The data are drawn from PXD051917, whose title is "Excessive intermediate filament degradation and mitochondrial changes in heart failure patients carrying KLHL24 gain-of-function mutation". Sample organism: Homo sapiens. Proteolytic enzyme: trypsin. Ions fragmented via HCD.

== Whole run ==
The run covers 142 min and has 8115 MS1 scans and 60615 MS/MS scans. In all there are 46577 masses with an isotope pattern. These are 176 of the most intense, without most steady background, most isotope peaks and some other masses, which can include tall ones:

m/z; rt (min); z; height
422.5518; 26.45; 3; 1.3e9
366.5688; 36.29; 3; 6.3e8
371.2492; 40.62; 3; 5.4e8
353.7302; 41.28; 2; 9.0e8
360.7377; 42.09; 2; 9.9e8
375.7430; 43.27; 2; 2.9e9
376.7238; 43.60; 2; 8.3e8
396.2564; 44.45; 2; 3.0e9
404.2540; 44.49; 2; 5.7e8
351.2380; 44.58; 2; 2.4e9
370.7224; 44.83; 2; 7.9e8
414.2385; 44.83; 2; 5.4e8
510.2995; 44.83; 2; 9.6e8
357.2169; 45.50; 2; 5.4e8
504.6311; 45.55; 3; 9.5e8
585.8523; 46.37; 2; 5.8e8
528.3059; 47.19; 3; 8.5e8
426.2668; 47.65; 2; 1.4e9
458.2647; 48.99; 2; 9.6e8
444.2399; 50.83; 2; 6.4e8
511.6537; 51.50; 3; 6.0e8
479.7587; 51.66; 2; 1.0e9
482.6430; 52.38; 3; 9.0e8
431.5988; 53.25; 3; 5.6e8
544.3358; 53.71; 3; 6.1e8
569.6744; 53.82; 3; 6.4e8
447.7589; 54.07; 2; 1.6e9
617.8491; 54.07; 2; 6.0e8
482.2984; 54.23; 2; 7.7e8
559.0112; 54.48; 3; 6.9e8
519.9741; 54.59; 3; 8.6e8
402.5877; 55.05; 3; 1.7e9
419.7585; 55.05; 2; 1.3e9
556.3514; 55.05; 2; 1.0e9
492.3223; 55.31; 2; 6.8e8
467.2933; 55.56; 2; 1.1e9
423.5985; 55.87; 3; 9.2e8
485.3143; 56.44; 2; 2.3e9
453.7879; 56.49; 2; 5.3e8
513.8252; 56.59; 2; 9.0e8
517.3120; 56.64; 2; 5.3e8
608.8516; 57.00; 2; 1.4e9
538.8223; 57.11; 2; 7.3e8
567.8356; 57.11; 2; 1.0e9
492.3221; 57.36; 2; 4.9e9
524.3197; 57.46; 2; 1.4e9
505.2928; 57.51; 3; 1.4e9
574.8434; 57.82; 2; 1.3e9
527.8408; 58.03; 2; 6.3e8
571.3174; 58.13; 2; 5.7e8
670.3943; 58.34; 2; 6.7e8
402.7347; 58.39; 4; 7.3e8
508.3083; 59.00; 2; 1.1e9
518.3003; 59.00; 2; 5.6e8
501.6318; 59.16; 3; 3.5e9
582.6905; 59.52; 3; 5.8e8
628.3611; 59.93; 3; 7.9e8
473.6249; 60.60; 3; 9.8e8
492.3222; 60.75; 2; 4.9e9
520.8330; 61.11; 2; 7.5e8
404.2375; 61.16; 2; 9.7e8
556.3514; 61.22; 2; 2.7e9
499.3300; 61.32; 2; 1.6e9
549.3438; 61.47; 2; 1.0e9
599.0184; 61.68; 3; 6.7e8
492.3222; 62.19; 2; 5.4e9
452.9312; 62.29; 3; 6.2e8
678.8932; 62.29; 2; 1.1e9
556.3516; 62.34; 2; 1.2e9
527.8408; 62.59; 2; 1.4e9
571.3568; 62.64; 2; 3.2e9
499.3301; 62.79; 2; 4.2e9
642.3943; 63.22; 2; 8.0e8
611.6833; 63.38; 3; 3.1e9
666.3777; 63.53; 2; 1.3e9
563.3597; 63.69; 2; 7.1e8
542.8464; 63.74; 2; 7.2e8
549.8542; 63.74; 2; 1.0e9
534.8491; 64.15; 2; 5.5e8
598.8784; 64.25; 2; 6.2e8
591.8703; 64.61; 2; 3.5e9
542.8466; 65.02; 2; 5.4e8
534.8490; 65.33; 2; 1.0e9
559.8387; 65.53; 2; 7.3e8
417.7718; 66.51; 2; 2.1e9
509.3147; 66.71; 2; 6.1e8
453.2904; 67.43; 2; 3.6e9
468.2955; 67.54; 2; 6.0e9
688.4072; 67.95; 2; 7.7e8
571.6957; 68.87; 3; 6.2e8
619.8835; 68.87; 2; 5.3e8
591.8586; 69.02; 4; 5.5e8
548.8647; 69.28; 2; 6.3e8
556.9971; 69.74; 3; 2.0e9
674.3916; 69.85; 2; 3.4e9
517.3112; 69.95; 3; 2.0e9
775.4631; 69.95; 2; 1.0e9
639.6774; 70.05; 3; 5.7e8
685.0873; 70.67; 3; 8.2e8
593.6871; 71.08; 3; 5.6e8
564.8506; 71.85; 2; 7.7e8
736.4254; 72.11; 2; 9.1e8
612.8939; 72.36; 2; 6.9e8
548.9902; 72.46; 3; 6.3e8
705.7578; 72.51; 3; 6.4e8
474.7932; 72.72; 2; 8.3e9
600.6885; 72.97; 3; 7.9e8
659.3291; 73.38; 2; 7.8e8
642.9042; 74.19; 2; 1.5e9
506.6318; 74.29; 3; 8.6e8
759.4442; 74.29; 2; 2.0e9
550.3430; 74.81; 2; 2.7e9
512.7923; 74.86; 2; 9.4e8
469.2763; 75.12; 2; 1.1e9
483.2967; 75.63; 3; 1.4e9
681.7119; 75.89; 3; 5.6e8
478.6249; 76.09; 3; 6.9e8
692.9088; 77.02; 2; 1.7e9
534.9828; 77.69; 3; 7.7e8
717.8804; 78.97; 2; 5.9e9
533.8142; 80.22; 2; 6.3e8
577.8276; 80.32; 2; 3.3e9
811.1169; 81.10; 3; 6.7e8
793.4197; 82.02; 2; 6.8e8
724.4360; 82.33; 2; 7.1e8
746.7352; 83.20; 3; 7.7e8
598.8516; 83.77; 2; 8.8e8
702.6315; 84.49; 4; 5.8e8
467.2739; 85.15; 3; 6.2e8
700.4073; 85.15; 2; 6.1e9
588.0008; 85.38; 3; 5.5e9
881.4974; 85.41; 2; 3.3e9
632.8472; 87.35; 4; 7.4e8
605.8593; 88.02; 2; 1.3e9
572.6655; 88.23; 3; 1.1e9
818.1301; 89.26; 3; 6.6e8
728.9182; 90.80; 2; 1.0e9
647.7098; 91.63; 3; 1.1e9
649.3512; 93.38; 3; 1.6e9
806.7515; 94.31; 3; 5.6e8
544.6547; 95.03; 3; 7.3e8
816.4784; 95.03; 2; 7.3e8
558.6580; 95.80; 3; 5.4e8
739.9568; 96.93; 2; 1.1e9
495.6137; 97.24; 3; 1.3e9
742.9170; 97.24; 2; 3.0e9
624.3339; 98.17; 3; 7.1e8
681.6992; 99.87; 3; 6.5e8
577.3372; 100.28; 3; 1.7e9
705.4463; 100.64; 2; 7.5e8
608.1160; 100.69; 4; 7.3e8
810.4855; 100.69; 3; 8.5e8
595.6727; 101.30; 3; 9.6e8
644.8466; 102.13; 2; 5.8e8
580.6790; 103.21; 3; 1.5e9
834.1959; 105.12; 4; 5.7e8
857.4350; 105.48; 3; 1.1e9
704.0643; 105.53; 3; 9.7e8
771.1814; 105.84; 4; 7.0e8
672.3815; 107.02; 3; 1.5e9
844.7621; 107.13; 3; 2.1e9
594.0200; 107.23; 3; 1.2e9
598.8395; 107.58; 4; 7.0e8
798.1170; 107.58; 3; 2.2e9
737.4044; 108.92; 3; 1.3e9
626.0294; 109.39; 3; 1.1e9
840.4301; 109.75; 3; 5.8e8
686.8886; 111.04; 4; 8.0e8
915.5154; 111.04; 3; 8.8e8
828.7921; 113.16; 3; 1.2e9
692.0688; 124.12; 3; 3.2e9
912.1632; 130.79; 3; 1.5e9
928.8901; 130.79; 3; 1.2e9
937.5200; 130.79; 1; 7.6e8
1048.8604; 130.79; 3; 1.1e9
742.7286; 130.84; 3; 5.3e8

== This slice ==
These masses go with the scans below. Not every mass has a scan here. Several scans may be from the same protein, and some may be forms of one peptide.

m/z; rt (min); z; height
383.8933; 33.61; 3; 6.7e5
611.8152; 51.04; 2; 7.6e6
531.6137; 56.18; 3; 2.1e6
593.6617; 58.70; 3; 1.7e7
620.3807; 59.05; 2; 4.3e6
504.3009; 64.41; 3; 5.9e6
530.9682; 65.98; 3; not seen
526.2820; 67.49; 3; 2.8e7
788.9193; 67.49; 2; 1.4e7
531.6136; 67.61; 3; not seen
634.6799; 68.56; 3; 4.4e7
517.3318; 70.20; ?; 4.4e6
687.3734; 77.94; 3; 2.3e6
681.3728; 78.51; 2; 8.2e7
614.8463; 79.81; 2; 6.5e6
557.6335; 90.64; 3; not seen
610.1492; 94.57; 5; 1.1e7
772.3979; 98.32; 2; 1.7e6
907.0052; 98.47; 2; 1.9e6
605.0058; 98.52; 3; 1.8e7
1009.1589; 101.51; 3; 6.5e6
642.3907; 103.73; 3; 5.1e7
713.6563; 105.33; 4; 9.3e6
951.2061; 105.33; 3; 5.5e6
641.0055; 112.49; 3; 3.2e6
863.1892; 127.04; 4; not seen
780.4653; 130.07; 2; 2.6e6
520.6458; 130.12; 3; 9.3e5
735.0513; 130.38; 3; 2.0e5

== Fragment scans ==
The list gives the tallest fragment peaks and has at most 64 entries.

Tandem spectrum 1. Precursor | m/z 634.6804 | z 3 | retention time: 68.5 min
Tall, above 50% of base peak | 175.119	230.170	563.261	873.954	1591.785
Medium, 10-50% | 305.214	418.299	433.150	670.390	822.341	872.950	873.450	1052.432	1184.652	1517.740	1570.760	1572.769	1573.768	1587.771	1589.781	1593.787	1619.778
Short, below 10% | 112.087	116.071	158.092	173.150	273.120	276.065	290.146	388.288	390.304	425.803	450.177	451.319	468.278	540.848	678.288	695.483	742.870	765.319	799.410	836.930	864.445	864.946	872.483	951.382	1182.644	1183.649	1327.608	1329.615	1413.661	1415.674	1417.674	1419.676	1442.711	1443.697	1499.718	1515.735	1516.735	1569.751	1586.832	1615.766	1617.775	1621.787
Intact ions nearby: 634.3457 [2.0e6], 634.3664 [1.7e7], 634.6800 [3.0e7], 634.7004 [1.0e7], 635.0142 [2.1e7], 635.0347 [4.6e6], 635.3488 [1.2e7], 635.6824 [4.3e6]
Candidate peptides:
- [TMTpro]-LK[TMTpro]TEGSDLC[Carbamidomethyl]DR | 99%
Source protein: Dolichyl-diphosphooligosaccharide--protein glycosyltransferase subunit 1 (RPN1, P04843)
Peak annotations: 112.087 immonium R-NH3, 158.092 y1-NH3, 175.119 y1, 273.120 y2-NH3, 290.146 y2, 305.214 intact tag, 390.304 a1, 418.299 b1, 425.803 b2 2+, 433.150 y3-NH3, 450.177 y3, 540.848 b4 2+, 563.261 y4, 670.390 b7 2+, 678.288 y5, 742.870 y10 2+, 765.319 y6, 822.341 y7, 951.382 y8, 1052.432 y9

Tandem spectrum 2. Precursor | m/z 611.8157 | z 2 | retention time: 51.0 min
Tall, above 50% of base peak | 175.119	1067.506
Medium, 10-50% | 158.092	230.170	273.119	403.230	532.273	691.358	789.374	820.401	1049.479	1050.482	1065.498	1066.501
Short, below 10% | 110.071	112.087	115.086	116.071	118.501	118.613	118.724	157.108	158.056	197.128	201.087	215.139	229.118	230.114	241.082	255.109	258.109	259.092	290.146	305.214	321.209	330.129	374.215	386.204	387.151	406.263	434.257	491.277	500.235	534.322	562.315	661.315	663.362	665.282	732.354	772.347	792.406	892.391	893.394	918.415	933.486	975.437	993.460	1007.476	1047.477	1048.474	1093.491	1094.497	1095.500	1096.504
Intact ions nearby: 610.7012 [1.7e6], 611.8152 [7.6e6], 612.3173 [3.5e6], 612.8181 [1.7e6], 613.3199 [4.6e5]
Candidate peptides:
- [TMTpro]-EGAEEIDR | 99%
Source protein: Pre-mRNA-splicing factor 38B (PRPF38B, Q5VTL8)
Peak annotations: 112.087 immonium R-NH3, 157.108 y1-H2O, 158.092 y1-NH3, 175.119 y1, 201.087 int(AE), 229.118 int(ID), 241.082 int(EE-H2O), 258.109 int(GAE), 259.092 int(EE), 273.119 y2-NH3, 290.146 y2, 305.214 intact tag, 330.129 int(AEE), 386.204 y3-NH3, 387.151 int(GAEE), 403.230 y3, 406.263 a1, 434.257 b1, 491.277 b2, 532.273 y4, 534.322 a3, 562.315 b3, 661.315 y5, 663.362 a4, 691.358 b4, 732.354 y6, 772.347 y7-NH3, 789.374 y7, 792.406 a5, 820.401 b5, 933.486 b6

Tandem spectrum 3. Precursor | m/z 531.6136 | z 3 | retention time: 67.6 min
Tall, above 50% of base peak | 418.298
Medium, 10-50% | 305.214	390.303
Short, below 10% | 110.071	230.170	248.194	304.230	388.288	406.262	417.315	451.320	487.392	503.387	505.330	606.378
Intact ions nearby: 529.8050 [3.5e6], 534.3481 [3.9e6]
Candidate peptides:
- [TMTpro]-TVTC[Carbamidomethyl]M[Oxidation]DNK[TMTpro] | 90%
Source protein: Sushi repeat-containing protein SRPX (SRPX, P78539)
Peak annotations: 305.214 intact tag, 406.262 b1, 451.320 y1, 505.330 b2, 606.378 b3

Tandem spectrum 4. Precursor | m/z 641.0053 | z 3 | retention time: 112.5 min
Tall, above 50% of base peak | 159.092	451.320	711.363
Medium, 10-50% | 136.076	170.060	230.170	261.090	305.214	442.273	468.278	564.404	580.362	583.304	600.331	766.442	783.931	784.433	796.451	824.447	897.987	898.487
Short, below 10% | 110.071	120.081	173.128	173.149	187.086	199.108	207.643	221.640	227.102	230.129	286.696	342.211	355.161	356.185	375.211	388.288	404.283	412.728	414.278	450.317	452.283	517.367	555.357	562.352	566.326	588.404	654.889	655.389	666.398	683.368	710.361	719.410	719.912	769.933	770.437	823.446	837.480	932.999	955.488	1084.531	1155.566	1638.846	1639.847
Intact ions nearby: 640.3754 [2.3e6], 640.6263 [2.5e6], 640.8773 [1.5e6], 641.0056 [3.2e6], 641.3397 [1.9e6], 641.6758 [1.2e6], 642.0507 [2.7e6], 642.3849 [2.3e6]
Candidate peptides:
- [TMTpro]-YDQLMEAWEK[TMTpro] | 99%
Source protein: Nuclear receptor corepressor 2 (NCOR2, Q9Y618) (or a close relative)
Peak annotations: 136.076 immonium Y, 159.092 immonium W, 261.090 int(ME), 305.214 intact tag, 375.211 y3-NH3 2+, 451.320 y1, 468.278 b1, 562.352 y2-H2O, 580.362 y2, 583.304 b2, 683.368 a3, 711.363 b3, 766.442 y3, 796.451 a4, 824.447 b4, 837.480 y4, 955.488 b5, 1084.531 b6, 1155.566 b7

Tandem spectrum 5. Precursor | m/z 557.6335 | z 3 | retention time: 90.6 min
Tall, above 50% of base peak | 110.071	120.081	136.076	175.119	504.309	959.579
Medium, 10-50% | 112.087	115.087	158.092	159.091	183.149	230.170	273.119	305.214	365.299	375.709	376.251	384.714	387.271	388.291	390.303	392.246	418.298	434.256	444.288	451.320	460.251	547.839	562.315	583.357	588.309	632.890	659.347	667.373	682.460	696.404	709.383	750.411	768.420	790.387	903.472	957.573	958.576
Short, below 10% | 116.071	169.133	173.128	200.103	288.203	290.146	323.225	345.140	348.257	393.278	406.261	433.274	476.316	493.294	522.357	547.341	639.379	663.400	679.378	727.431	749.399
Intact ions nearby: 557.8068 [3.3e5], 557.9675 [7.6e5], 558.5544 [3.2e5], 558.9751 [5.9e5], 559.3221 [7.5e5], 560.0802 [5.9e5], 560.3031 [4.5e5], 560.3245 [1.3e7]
Candidate peptides:
- [TMTpro]-AQYTLMAQAVDR | 99%
Source protein: Cadherin-11 (CDH11, P55287)
Peak annotations: 112.087 immonium R-NH3, 136.076 immonium Y, 158.092 y1-NH3, 175.119 y1, 273.119 y2-NH3, 290.146 y2, 305.214 intact tag, 348.257 a1, 376.251 b1, 460.251 y4, 476.316 a2, 504.309 b2, 588.309 y5, 639.379 a3, 659.347 y6, 667.373 b3, 750.411 b4-H2O, 768.420 b4, 790.387 y7, 903.472 y8

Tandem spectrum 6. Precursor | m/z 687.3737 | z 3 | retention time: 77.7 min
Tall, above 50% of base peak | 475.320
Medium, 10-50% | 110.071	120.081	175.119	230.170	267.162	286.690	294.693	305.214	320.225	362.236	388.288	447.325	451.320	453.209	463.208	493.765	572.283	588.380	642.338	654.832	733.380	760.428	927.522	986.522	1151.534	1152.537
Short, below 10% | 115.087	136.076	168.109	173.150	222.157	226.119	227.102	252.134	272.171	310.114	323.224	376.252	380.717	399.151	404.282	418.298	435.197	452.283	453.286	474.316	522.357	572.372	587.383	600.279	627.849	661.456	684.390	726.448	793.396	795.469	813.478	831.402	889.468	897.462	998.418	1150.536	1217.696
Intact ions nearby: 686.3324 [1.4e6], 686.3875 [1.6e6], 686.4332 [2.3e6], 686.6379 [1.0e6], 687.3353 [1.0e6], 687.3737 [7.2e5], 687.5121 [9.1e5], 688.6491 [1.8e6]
Candidate peptides:
- [TMTpro]-GLPPGSNFPEGDHK[TMTpro] | 99%
Source protein: Sushi repeat-containing protein SRPX (SRPX, P78539)
Peak annotations: 110.071 immonium H, 120.081 immonium F, 227.102 int(PE), 252.134 int(PPG), 294.693 y2 2+, 305.214 intact tag, 310.114 int(GDH), 362.236 b1, 380.717 y4 2+, 399.151 int(PEGD), 447.325 a2, 451.320 y1, 453.209 int(PPGSN), 475.320 b2, 493.765 y6 2+, 572.372 b3, 588.380 y2, 600.279 int(PPGSNF), 726.448 b5, 760.428 y4, 793.396 y12 2+, 795.469 b6-H2O, 813.478 b6, 889.468 y5, 927.522 b7, 986.522 y6

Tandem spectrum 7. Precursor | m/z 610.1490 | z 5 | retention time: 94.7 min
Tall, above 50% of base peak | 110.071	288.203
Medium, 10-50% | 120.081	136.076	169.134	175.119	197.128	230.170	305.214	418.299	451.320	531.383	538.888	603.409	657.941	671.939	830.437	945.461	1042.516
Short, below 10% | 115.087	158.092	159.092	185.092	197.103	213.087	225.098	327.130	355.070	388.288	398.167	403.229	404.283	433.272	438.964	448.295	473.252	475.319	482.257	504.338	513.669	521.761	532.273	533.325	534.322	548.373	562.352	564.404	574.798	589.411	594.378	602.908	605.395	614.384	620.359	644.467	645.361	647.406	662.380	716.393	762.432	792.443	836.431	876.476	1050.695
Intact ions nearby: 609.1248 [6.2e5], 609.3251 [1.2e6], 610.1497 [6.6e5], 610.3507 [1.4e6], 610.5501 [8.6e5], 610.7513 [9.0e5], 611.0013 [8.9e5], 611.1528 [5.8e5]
Candidate peptides:
- [TMTpro]-IIIK[TMTpro]EHPVIESHPDNALEDLR | 99%
Source protein: NEDD8-activating enzyme E1 regulatory subunit (NAE1, Q13564)
Peak annotations: 110.071 immonium H, 158.092 y1-NH3, 169.134 int(PV-CO), 175.119 y1, 185.092 int(PD-CO), 197.103 int(SH-CO), 197.128 int(PV), 213.087 int(PD), 225.098 int(SH), 288.203 y2, 305.214 intact tag, 327.130 int(PDN), 398.167 int(PDNA), 403.229 y3, 418.299 b1, 448.295 b6 3+, 513.669 b8 3+, 521.761 y9 2+, 531.383 b2, 532.273 y4, 538.888 b4 2+, 562.352 int(K[TMTpro]E), 594.378 b10 3+, 603.409 b5 2+, 644.467 b3, 645.361 y5, 671.939 b6 2+, 716.393 y6, 762.432 prec 4+, 830.437 y7, 945.461 y8, 1042.516 y9

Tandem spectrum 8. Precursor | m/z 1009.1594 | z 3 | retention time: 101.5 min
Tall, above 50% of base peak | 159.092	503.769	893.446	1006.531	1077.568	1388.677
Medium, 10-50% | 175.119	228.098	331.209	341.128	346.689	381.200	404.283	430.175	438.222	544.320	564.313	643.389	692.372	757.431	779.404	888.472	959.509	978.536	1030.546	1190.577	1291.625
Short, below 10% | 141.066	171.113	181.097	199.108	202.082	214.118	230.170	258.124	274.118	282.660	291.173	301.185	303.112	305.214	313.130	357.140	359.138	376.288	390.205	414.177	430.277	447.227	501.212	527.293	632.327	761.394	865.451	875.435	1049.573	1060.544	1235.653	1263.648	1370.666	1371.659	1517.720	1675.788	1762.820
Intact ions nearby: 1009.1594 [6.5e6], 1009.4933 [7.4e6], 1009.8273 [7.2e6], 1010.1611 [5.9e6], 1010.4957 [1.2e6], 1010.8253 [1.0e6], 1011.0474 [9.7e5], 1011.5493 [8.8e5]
Candidate peptides:
- [TMTpro]-VC[Carbamidomethyl]QSNLAWSGTEPTC[Carbamidomethyl]AAMNVNVGVR | 99%
Source protein: Sushi repeat-containing protein SRPX (SRPX, P78539)
Peak annotations: 159.092 immonium W, 171.113 int(PT-CO), 175.119 y1, 181.097 int(PT-H2O), 199.108 int(PT), 202.082 int(SN), 214.118 int(NV), 258.124 int(AW), 274.118 int(WS), 303.112 int(C[Carbamidomethyl]AA), 305.214 intact tag, 331.209 y3, 341.128 int(PTC[Carbamidomethyl]-H2O), 359.138 int(PTC[Carbamidomethyl]), 376.288 a1, 404.283 b1, 430.175 int(PTC[Carbamidomethyl]A), 430.277 y4, 501.212 int(PTC[Carbamidomethyl]AA), 527.293 y5-NH3, 544.320 y5, 564.313 b2, 643.389 y6, 692.372 b3, 757.431 y7, 761.394 b4-H2O, 779.404 b4, 865.451 a5, 875.435 b5-H2O, 888.472 y8, 893.446 b5, 959.509 y9, 978.536 a6, 1006.531 b6, 1030.546 y10, 1049.573 a7, 1060.544 b7-NH3, 1077.568 b7, 1190.577 y11, 1235.653 a8, 1263.648 b8, 1291.625 y12, 1370.666 y13-H2O, 1371.659 y13-NH3, 1388.677 y13, 1517.720 y14, 1675.788 y16, 1762.820 y17

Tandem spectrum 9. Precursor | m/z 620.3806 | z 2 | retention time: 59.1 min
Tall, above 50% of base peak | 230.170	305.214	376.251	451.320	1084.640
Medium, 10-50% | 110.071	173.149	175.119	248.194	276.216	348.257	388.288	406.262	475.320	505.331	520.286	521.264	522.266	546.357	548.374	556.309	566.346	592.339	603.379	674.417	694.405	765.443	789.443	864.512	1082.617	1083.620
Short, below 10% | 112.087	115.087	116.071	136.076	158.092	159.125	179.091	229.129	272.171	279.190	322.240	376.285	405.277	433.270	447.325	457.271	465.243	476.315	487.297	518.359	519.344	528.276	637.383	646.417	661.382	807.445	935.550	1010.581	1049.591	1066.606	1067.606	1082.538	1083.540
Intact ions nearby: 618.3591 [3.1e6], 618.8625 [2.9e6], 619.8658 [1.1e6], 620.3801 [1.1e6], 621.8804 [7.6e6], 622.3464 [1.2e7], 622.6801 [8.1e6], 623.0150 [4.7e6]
Candidate peptides:
- [TMTpro]-AVAGADK[TMTpro] | 99%
Source protein: ETS domain-containing transcription factor ERF (ERF, P50548)
Peak annotations: 305.214 intact tag, 348.257 a1, 376.251 b1, 447.325 a2, 451.320 y1, 475.320 b2, 518.359 a3, 546.357 b3, 566.346 y2, 603.379 b4, 637.383 y3, 646.417 a5, 674.417 b5, 694.405 y4, 765.443 y5, 789.443 b6, 864.512 y6

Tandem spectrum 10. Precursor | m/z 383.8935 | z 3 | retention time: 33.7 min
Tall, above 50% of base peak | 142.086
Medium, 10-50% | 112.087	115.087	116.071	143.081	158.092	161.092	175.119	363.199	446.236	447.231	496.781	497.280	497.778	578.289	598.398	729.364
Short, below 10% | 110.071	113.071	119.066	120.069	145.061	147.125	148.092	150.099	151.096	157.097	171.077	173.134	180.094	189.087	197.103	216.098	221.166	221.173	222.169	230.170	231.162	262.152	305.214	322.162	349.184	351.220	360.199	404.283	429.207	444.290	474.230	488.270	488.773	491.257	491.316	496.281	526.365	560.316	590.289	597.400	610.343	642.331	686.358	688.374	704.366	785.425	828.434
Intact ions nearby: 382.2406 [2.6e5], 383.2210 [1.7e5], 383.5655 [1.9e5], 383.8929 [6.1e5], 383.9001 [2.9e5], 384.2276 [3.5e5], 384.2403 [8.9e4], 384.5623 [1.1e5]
Candidate peptides:
- [TMTpro]-VSGRPSSR | 99%
Source protein: Nuclear receptor corepressor 2 (NCOR2, Q9Y618)
Peak annotations: 112.087 immonium R-NH3, 158.092 y1-NH3, 175.119 y1, 262.152 y2, 305.214 intact tag, 349.184 y3, 404.283 b1, 429.207 y4-NH3, 446.236 y4, 491.316 b2, 642.331 y6-NH3, 729.364 y7-NH3

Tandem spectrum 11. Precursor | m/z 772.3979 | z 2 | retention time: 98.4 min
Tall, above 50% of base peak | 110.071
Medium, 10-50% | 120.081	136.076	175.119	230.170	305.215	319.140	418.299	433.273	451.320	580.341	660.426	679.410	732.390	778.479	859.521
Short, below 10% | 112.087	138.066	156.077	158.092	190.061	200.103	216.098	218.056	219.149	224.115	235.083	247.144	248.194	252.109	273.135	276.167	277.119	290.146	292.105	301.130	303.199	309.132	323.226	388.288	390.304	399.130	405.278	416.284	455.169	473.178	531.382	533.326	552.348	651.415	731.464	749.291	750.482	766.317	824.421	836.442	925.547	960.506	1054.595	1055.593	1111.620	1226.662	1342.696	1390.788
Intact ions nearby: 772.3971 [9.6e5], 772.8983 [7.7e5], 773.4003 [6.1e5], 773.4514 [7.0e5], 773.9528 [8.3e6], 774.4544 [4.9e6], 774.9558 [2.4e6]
Candidate peptides:
- [TMTpro]-QFVVFEGNHY | 99%
Source protein: Dolichyl-diphosphooligosaccharide--protein glycosyltransferase subunit 1 (RPN1, P04843)
Peak annotations: 110.071 immonium H, 120.081 immonium F, 136.076 immonium Y, 219.149 int(FV-CO), 224.115 int(NH-CO), 247.144 int(FV), 252.109 int(NH), 277.119 int(FE), 301.130 y2-H2O, 305.215 intact tag, 309.132 int(GNH), 319.140 y2, 405.278 a1, 433.273 b1, 473.178 y4-NH3, 552.348 a2, 580.341 b2, 651.415 a3, 679.410 b3, 749.291 y6-NH3, 750.482 a4, 766.317 y6, 778.479 b4, 925.547 b5, 1054.595 b6, 1055.593 b6 iso1, 1111.620 b7

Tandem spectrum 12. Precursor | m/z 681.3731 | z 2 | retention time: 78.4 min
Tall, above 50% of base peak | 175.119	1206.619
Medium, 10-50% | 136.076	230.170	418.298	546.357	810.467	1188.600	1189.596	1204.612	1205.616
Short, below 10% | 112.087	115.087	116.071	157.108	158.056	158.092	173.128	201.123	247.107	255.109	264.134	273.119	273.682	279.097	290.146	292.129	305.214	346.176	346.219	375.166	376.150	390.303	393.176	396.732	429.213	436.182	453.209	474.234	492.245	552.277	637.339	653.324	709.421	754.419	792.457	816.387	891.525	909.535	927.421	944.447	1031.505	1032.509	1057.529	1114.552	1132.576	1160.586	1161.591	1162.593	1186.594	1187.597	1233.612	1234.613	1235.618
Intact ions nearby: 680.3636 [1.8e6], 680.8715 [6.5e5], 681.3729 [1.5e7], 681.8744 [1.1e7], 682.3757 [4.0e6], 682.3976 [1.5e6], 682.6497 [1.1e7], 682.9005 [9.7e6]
Candidate peptides:
- [TMTpro]-IQYTVYDR | 99%
Source protein: Sushi repeat-containing protein SRPX (SRPX, P78539)
Peak annotations: 112.087 immonium R-NH3, 136.076 immonium Y, 157.108 y1-H2O, 158.092 y1-NH3, 173.128 int(TV-CO), 175.119 y1, 201.123 int(TV), 264.134 int(QY-CO), 273.119 y2-NH3, 279.097 int(YD), 290.146 y2, 292.129 int(QY), 305.214 intact tag, 375.166 int(QYT-H2O), 390.303 a1, 393.176 int(QYT), 418.298 b1, 436.182 y3-NH3, 453.209 y3, 492.245 int(QYTV), 546.357 b2, 552.277 y4, 653.324 y5, 709.421 b3, 792.457 b4-H2O, 810.467 b4, 816.387 y6, 891.525 b5-H2O, 909.535 b5, 927.421 y7-NH3, 944.447 y7

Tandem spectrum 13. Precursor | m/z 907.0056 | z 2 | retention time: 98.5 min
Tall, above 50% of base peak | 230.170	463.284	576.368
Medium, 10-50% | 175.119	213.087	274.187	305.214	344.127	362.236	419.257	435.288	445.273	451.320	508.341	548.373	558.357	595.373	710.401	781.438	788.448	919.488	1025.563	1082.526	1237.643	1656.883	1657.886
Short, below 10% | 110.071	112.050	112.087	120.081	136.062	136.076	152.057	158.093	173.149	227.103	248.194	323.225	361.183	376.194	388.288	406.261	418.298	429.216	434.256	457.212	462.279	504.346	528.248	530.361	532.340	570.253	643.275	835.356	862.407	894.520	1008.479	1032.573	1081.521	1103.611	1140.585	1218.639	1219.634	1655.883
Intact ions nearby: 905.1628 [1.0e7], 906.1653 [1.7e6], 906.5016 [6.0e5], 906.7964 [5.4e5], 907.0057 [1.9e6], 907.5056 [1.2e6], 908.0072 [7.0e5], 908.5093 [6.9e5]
Candidate peptides:
- [TMTpro]-GTIPDMIADSGK[TMTpro] | 99%
Source protein: NEDD8-activating enzyme E1 regulatory subunit (NAE1, Q13564)
Peak annotations: 213.087 int(PD), 305.214 intact tag, 344.127 int(PDM), 362.236 b1, 435.288 a2, 445.273 b2-H2O, 451.320 y1, 457.212 int(IPDM), 463.284 b2, 508.341 y2, 528.248 int(PDMIA), 548.373 a3, 558.357 b3-H2O, 576.368 b3, 595.373 y3, 643.275 int(PDMIAD), 710.401 y4, 781.438 y5, 788.448 b5, 894.520 y6, 919.488 b6, 1025.563 y7, 1032.573 b7, 1103.611 b8, 1140.585 y8, 1218.639 b9, 1219.634 y9-H2O, 1237.643 y9

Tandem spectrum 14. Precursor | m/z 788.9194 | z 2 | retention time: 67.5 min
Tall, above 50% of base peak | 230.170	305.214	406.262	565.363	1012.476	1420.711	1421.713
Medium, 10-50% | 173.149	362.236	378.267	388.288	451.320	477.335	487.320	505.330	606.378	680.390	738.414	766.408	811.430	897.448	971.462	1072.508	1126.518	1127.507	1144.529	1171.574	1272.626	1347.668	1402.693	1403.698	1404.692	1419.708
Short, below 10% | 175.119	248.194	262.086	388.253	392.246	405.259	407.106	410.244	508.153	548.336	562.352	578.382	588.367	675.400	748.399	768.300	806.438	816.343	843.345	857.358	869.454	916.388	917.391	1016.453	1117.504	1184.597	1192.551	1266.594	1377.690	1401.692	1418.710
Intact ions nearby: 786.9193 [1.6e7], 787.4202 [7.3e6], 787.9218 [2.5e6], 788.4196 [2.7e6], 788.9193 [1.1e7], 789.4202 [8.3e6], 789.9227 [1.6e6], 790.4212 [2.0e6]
Against scan 3, this peptide measures about 15.99 Da lighter. Shared peaks include scan 3's b1, b2, b3 and y1.
Candidate peptides:
- [TMTpro]-TVTC[Carbamidomethyl]MDNK[TMTpro] | 99%
Source protein: Sushi repeat-containing protein SRPX (SRPX, P78539)
Peak annotations: 262.086 int(TC[Carbamidomethyl]), 305.214 intact tag, 378.267 a1, 406.262 b1, 407.106 int(C[Carbamidomethyl]MD), 451.320 y1, 477.335 a2, 487.320 b2-H2O, 505.330 b2, 508.153 int(TC[Carbamidomethyl]MD), 548.336 y2-NH3, 565.363 y2, 578.382 a3, 588.367 b3-H2O, 606.378 b3, 680.390 y3, 738.414 a4, 748.399 b4-H2O, 766.408 b4, 811.430 y4, 869.454 a5, 897.448 b5, 971.462 y5, 1012.476 b6, 1072.508 y6, 1126.518 b7, 1171.574 y7

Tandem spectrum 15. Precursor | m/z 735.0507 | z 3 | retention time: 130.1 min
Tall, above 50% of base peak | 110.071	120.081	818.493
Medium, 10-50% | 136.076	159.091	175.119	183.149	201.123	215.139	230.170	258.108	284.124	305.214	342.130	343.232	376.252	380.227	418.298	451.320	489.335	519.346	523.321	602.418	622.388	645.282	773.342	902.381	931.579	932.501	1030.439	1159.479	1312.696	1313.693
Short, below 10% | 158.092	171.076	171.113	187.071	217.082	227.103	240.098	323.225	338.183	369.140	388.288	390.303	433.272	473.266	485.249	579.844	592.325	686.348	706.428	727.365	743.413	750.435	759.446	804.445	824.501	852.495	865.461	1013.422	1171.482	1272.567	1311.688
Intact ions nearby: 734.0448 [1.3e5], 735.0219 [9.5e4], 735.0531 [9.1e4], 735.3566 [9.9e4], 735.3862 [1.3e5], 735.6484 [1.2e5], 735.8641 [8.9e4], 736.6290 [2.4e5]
Candidate peptides:
- [TMTpro]-LALTDILEQEQC[Carbamidomethyl]FYR | 99%
Source protein: Transcription initiation factor TFIID subunit 2 (TAF2, Q6P1X5)
Peak annotations: 120.081 immonium F, 136.076 immonium Y, 158.092 y1-NH3, 175.119 y1, 215.139 int(LT), 217.082 int(TD), 240.098 int(EQ-H2O), 258.108 int(EQ), 305.214 intact tag, 338.183 y2, 390.303 a1, 418.298 b1, 485.249 y3, 489.335 b2, 602.418 b3, 645.282 y4, 773.342 y5, 818.493 b5, 902.381 y6, 931.579 b6, 1013.422 y7-NH3, 1030.439 y7, 1159.479 y8, 1272.567 y9

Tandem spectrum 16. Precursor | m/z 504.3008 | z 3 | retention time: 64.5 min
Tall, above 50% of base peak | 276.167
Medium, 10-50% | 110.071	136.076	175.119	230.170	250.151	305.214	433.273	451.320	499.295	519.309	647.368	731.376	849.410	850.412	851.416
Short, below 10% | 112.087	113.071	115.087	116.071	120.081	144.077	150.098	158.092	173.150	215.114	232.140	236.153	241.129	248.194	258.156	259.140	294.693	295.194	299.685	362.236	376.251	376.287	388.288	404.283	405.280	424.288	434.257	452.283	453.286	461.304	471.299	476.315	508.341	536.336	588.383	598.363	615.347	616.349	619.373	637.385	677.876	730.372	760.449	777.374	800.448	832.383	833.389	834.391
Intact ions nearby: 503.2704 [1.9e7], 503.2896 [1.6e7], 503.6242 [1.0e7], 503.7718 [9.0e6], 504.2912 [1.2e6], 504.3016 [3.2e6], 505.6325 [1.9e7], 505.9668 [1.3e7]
Candidate peptides:
- [TMTpro]-GHVIYEGK[TMTpro] | 99%
Source protein: Nuclear receptor corepressor 2 (NCOR2, Q9Y618) (or a close relative)
Peak annotations: 110.071 immonium H, 136.076 immonium Y, 250.151 b2 2+, 299.685 b3 2+, 305.214 intact tag, 362.236 b1, 451.320 y1, 471.299 a2, 499.295 b2, 508.341 y2, 598.363 b3, 619.373 y3-H2O, 637.385 y3, 800.448 y4

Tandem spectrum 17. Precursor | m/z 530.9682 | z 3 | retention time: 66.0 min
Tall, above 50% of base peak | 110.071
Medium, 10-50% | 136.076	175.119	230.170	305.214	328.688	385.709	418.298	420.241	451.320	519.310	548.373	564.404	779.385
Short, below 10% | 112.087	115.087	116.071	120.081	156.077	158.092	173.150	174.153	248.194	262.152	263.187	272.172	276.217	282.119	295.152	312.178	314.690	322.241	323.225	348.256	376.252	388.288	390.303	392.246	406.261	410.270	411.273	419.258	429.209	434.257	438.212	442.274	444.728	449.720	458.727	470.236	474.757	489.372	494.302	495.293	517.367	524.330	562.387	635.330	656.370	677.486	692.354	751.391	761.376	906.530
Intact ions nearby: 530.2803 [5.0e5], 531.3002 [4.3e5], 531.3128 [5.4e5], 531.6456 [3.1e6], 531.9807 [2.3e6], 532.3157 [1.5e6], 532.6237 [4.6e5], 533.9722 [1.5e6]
Candidate peptides:
- [TMTpro]-DVHNLC[Carbamidomethyl]PK[TMTpro] | 99%
Source protein: Transcription initiation factor TFIID subunit 2 (TAF2, Q6P1X5)
Peak annotations: 110.071 immonium H, 305.214 intact tag, 328.688 b3 2+, 385.709 b4 2+, 392.246 a1, 420.241 b1, 451.320 y1, 519.310 b2, 548.373 y2, 656.370 b3
Another precursor seems to contribute: [TMTpro]-SQDGSHLLK[TMTpro] (3+), giving 564.404 y2, 635.330 b3, 677.486 y3, 692.354 b4, 779.385 b5

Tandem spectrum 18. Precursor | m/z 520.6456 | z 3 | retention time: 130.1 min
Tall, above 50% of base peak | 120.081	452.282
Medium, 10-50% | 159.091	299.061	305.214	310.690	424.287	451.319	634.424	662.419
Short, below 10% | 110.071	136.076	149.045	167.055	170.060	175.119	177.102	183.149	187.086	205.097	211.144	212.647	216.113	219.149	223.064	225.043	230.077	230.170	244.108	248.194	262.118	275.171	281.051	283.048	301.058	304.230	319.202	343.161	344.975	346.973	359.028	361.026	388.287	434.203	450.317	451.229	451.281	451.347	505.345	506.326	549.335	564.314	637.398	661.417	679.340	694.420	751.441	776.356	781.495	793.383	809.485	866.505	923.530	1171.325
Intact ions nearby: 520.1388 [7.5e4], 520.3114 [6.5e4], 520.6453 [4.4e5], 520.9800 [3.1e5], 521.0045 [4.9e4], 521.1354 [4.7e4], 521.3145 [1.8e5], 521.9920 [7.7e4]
Candidate peptides:
- [TMTpro]-FPLFGGWK[TMTpro] | 99%
Source protein: Dolichyl-diphosphooligosaccharide--protein glycosyltransferase subunit 1 (RPN1, P04843)
Peak annotations: 120.081 immonium F, 159.091 immonium W, 177.102 int(FG-CO), 183.149 int(PL-CO), 205.097 int(FG), 211.144 int(PL), 216.113 int(GW-CO), 244.108 int(GW), 262.118 int(FGG), 305.214 intact tag, 310.690 y2-NH3 2+, 319.202 y2 2+, 424.287 a1, 451.319 y1, 452.282 b1, 549.335 b2, 634.424 a3, 637.398 y2, 662.419 b3, 694.420 y3, 751.441 y4, 781.495 a4, 809.485 b4, 866.505 b5, 923.530 b6

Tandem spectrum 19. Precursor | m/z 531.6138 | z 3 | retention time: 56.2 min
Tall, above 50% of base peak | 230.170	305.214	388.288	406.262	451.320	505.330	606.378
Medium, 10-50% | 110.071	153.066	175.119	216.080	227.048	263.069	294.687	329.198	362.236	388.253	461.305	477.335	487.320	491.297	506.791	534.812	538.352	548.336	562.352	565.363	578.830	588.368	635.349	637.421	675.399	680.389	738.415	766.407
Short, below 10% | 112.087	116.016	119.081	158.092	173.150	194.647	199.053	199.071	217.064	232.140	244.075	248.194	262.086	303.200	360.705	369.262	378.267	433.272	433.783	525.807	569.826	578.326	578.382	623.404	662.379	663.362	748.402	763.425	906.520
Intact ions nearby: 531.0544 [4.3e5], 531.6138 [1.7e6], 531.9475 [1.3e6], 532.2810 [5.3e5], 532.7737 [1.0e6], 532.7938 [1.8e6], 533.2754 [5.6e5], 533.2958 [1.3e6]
Same precursor as scan 3, but 11 min earlier. The peaks in common include that scan's b1, b2, b3 and y1.
Candidate peptides:
- [TMTpro]-TVTC[Carbamidomethyl]M[Oxidation]DNK[TMTpro] | 99%
Source protein: Sushi repeat-containing protein SRPX (SRPX, P78539)
Peak annotations: 244.075 int(TC[Carbamidomethyl]-H2O), 262.086 int(TC[Carbamidomethyl]), 263.069 int(M[Oxidation]D), 305.214 intact tag, 378.267 a1, 406.262 b1, 451.320 y1, 477.335 a2, 487.320 b2-H2O, 505.330 b2, 548.336 y2-NH3, 565.363 y2, 578.382 a3, 588.368 b3-H2O, 606.378 b3, 662.379 y3-H2O, 663.362 y3-NH3, 680.389 y3, 738.415 a4, 748.402 b4-H2O, 763.425 y4-CH4SO, 766.407 b4

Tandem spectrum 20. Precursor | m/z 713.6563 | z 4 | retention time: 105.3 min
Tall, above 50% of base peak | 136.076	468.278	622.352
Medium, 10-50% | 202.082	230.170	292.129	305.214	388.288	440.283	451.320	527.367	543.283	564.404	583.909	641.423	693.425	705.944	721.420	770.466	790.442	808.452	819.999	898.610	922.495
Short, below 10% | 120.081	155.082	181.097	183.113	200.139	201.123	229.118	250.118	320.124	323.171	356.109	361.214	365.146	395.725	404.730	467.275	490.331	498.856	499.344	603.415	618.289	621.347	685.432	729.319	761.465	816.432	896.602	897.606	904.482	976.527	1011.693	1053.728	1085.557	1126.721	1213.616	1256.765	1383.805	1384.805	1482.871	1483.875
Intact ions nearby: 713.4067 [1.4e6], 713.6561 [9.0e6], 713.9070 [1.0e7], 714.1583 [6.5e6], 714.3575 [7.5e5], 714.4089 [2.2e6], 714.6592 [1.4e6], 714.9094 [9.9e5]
Candidate peptides:
- [TMTpro]-YPGVSNYQVEEDIGK[TMTpro]LK[TMTpro] | 99%
Source protein: NEDD8-activating enzyme E1 regulatory subunit (NAE1, Q13564)
Peak annotations: 136.076 immonium Y, 155.082 int(PG), 201.123 int(VE-CO), 202.082 int(SN), 229.118 int(VE), 292.129 int(YQ), 305.214 intact tag, 365.146 int(SNY), 440.283 a1, 451.320 y1, 468.278 b1, 490.331 int(GK[TMTpro]), 498.856 y3 2+, 527.367 y4 2+, 564.404 y2, 583.909 y5 2+, 603.415 int(IGK[TMTpro]), 618.289 int(PGVSNY), 622.352 b3, 641.423 y6 2+, 693.425 a4, 705.944 y7 2+, 721.420 b4, 761.465 y8-H2O 2+, 770.466 y8 2+, 790.442 b5-H2O, 808.452 b5, 819.999 y9 2+, 904.482 b6-H2O, 922.495 b6, 1053.728 y4, 1085.557 b7, 1213.616 b8

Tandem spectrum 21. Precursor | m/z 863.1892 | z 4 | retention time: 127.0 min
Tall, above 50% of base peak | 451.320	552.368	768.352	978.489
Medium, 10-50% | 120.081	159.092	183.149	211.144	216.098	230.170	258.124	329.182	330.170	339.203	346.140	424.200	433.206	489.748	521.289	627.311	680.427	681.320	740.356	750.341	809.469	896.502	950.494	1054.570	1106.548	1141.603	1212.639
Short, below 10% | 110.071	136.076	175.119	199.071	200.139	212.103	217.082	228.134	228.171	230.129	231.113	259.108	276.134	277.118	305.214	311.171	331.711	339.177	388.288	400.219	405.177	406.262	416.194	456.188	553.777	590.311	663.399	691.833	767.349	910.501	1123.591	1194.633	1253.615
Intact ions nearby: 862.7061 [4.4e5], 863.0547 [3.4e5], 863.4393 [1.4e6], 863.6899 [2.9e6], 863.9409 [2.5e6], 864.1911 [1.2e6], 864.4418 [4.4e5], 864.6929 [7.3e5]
Candidate peptides: none found

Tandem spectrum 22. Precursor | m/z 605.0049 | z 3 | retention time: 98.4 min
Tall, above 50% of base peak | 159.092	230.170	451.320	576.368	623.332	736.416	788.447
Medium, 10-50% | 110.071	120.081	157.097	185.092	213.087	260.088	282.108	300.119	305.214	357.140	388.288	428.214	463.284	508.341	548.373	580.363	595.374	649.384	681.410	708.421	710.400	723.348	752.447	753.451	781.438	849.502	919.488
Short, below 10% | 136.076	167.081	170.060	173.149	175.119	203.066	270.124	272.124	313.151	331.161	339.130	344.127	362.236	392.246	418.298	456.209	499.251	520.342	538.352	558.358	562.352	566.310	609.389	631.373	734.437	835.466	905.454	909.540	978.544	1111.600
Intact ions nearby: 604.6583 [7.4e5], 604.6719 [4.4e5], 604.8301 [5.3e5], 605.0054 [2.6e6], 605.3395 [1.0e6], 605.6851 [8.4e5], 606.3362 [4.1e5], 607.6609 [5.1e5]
The same neutral mass as scan 13, in a different charge state and at about the same time. Shared peaks include scan 13's b3, b5, b6, y1, y2, y3, y4 and y5.
Candidate peptides:
- [TMTpro]-GTIPDMIADSGK[TMTpro] | 99%
Source protein: NEDD8-activating enzyme E1 regulatory subunit (NAE1, Q13564)
Peak annotations: 260.088 int(DSG), 305.214 intact tag, 344.127 int(PDM), 362.236 b1, 451.320 y1, 463.284 b2, 508.341 y2, 548.373 a3, 558.358 b3-H2O, 576.368 b3, 595.374 y3, 710.400 y4, 781.438 y5, 788.447 b5, 919.488 b6

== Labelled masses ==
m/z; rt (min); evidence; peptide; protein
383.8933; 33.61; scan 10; [TMTpro]-VSGRPSSR; NCOR2
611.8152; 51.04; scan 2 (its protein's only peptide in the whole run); [TMTpro]-EGAEEIDR; PRPF38B (rests on one peptide)
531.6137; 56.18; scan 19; [TMTpro]-TVTC[Carbamidomethyl]M[Oxidation]DNK[TMTpro]; SRPX
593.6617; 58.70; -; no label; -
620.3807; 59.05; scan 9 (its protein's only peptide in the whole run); [TMTpro]-AVAGADK[TMTpro]; ERF (rests on one peptide)
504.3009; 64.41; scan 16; [TMTpro]-GHVIYEGK[TMTpro]; NCOR2 (or a close relative)
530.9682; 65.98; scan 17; [TMTpro]-DVHNLC[Carbamidomethyl]PK[TMTpro]; TAF2
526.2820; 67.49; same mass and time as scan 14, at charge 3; [TMTpro]-TVTC[Carbamidomethyl]MDNK[TMTpro]; SRPX
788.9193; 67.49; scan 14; [TMTpro]-TVTC[Carbamidomethyl]MDNK[TMTpro]; SRPX
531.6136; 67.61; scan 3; [TMTpro]-TVTC[Carbamidomethyl]M[Oxidation]DNK[TMTpro]; SRPX
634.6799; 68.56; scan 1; [TMTpro]-LK[TMTpro]TEGSDLC[Carbamidomethyl]DR; RPN1
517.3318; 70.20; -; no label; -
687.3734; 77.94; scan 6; [TMTpro]-GLPPGSNFPEGDHK[TMTpro]; SRPX
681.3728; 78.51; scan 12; [TMTpro]-IQYTVYDR; SRPX
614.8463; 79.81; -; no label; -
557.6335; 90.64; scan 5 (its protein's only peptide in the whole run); [TMTpro]-AQYTLMAQAVDR; CDH11 (rests on one peptide)
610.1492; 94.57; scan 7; [TMTpro]-IIIK[TMTpro]EHPVIESHPDNALEDLR; NAE1
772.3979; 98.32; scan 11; [TMTpro]-QFVVFEGNHY; RPN1
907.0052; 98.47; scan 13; [TMTpro]-GTIPDMIADSGK[TMTpro]; NAE1
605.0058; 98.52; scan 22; [TMTpro]-GTIPDMIADSGK[TMTpro]; NAE1
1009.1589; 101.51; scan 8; [TMTpro]-VC[Carbamidomethyl]QSNLAWSGTEPTC[Carbamidomethyl]AAMNVNVGVR; SRPX
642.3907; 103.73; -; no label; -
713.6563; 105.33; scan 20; [TMTpro]-YPGVSNYQVEEDIGK[TMTpro]LK[TMTpro]; NAE1
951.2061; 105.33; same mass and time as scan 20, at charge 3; [TMTpro]-YPGVSNYQVEEDIGK[TMTpro]LK[TMTpro]; NAE1
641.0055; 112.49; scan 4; [TMTpro]-YDQLMEAWEK[TMTpro]; NCOR2 (or a close relative)
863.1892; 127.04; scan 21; no label; -
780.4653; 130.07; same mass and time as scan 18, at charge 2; [TMTpro]-FPLFGGWK[TMTpro]; RPN1
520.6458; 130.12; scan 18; [TMTpro]-FPLFGGWK[TMTpro]; RPN1
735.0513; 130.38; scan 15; [TMTpro]-LALTDILEQEQC[Carbamidomethyl]FYR; TAF2

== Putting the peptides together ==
- Scans 1, 11 and 18: 3 peptides of Dolichyl-diphosphooligosaccharide--protein glycosyltransferase subunit 1 (RPN1, P04843). These scans cover residues 152-161, 320-327 and 537-547 of its 607 residues.
- Scans 3, 6, 8, 12, 14 and 19: 4 peptides of Sushi repeat-containing protein SRPX (SRPX, P78539). These scans cover residues 158-165, 223-244 and 303-327 of its 464 residues.
- Scans 4, 10 and 16: 3 peptides of Nuclear receptor corepressor 2 (NCOR2, Q9Y618). These scans cover residues 302-311, 1266-1273 and 2402-2409 of its 2514 residues. 2 of the peptides could also come from a close relative.
- Scans 7, 13, 20 and 22: 3 peptides of NEDD8-activating enzyme E1 regulatory subunit (NAE1, Q13564). These scans cover residues 164-184, 327-338 and 442-458 of its 534 residues.
- Scans 15 and 17: 2 peptides of Transcription initiation factor TFIID subunit 2 (TAF2, Q6P1X5). These scans cover residues 679-693 and 762-769 of its 1199 residues.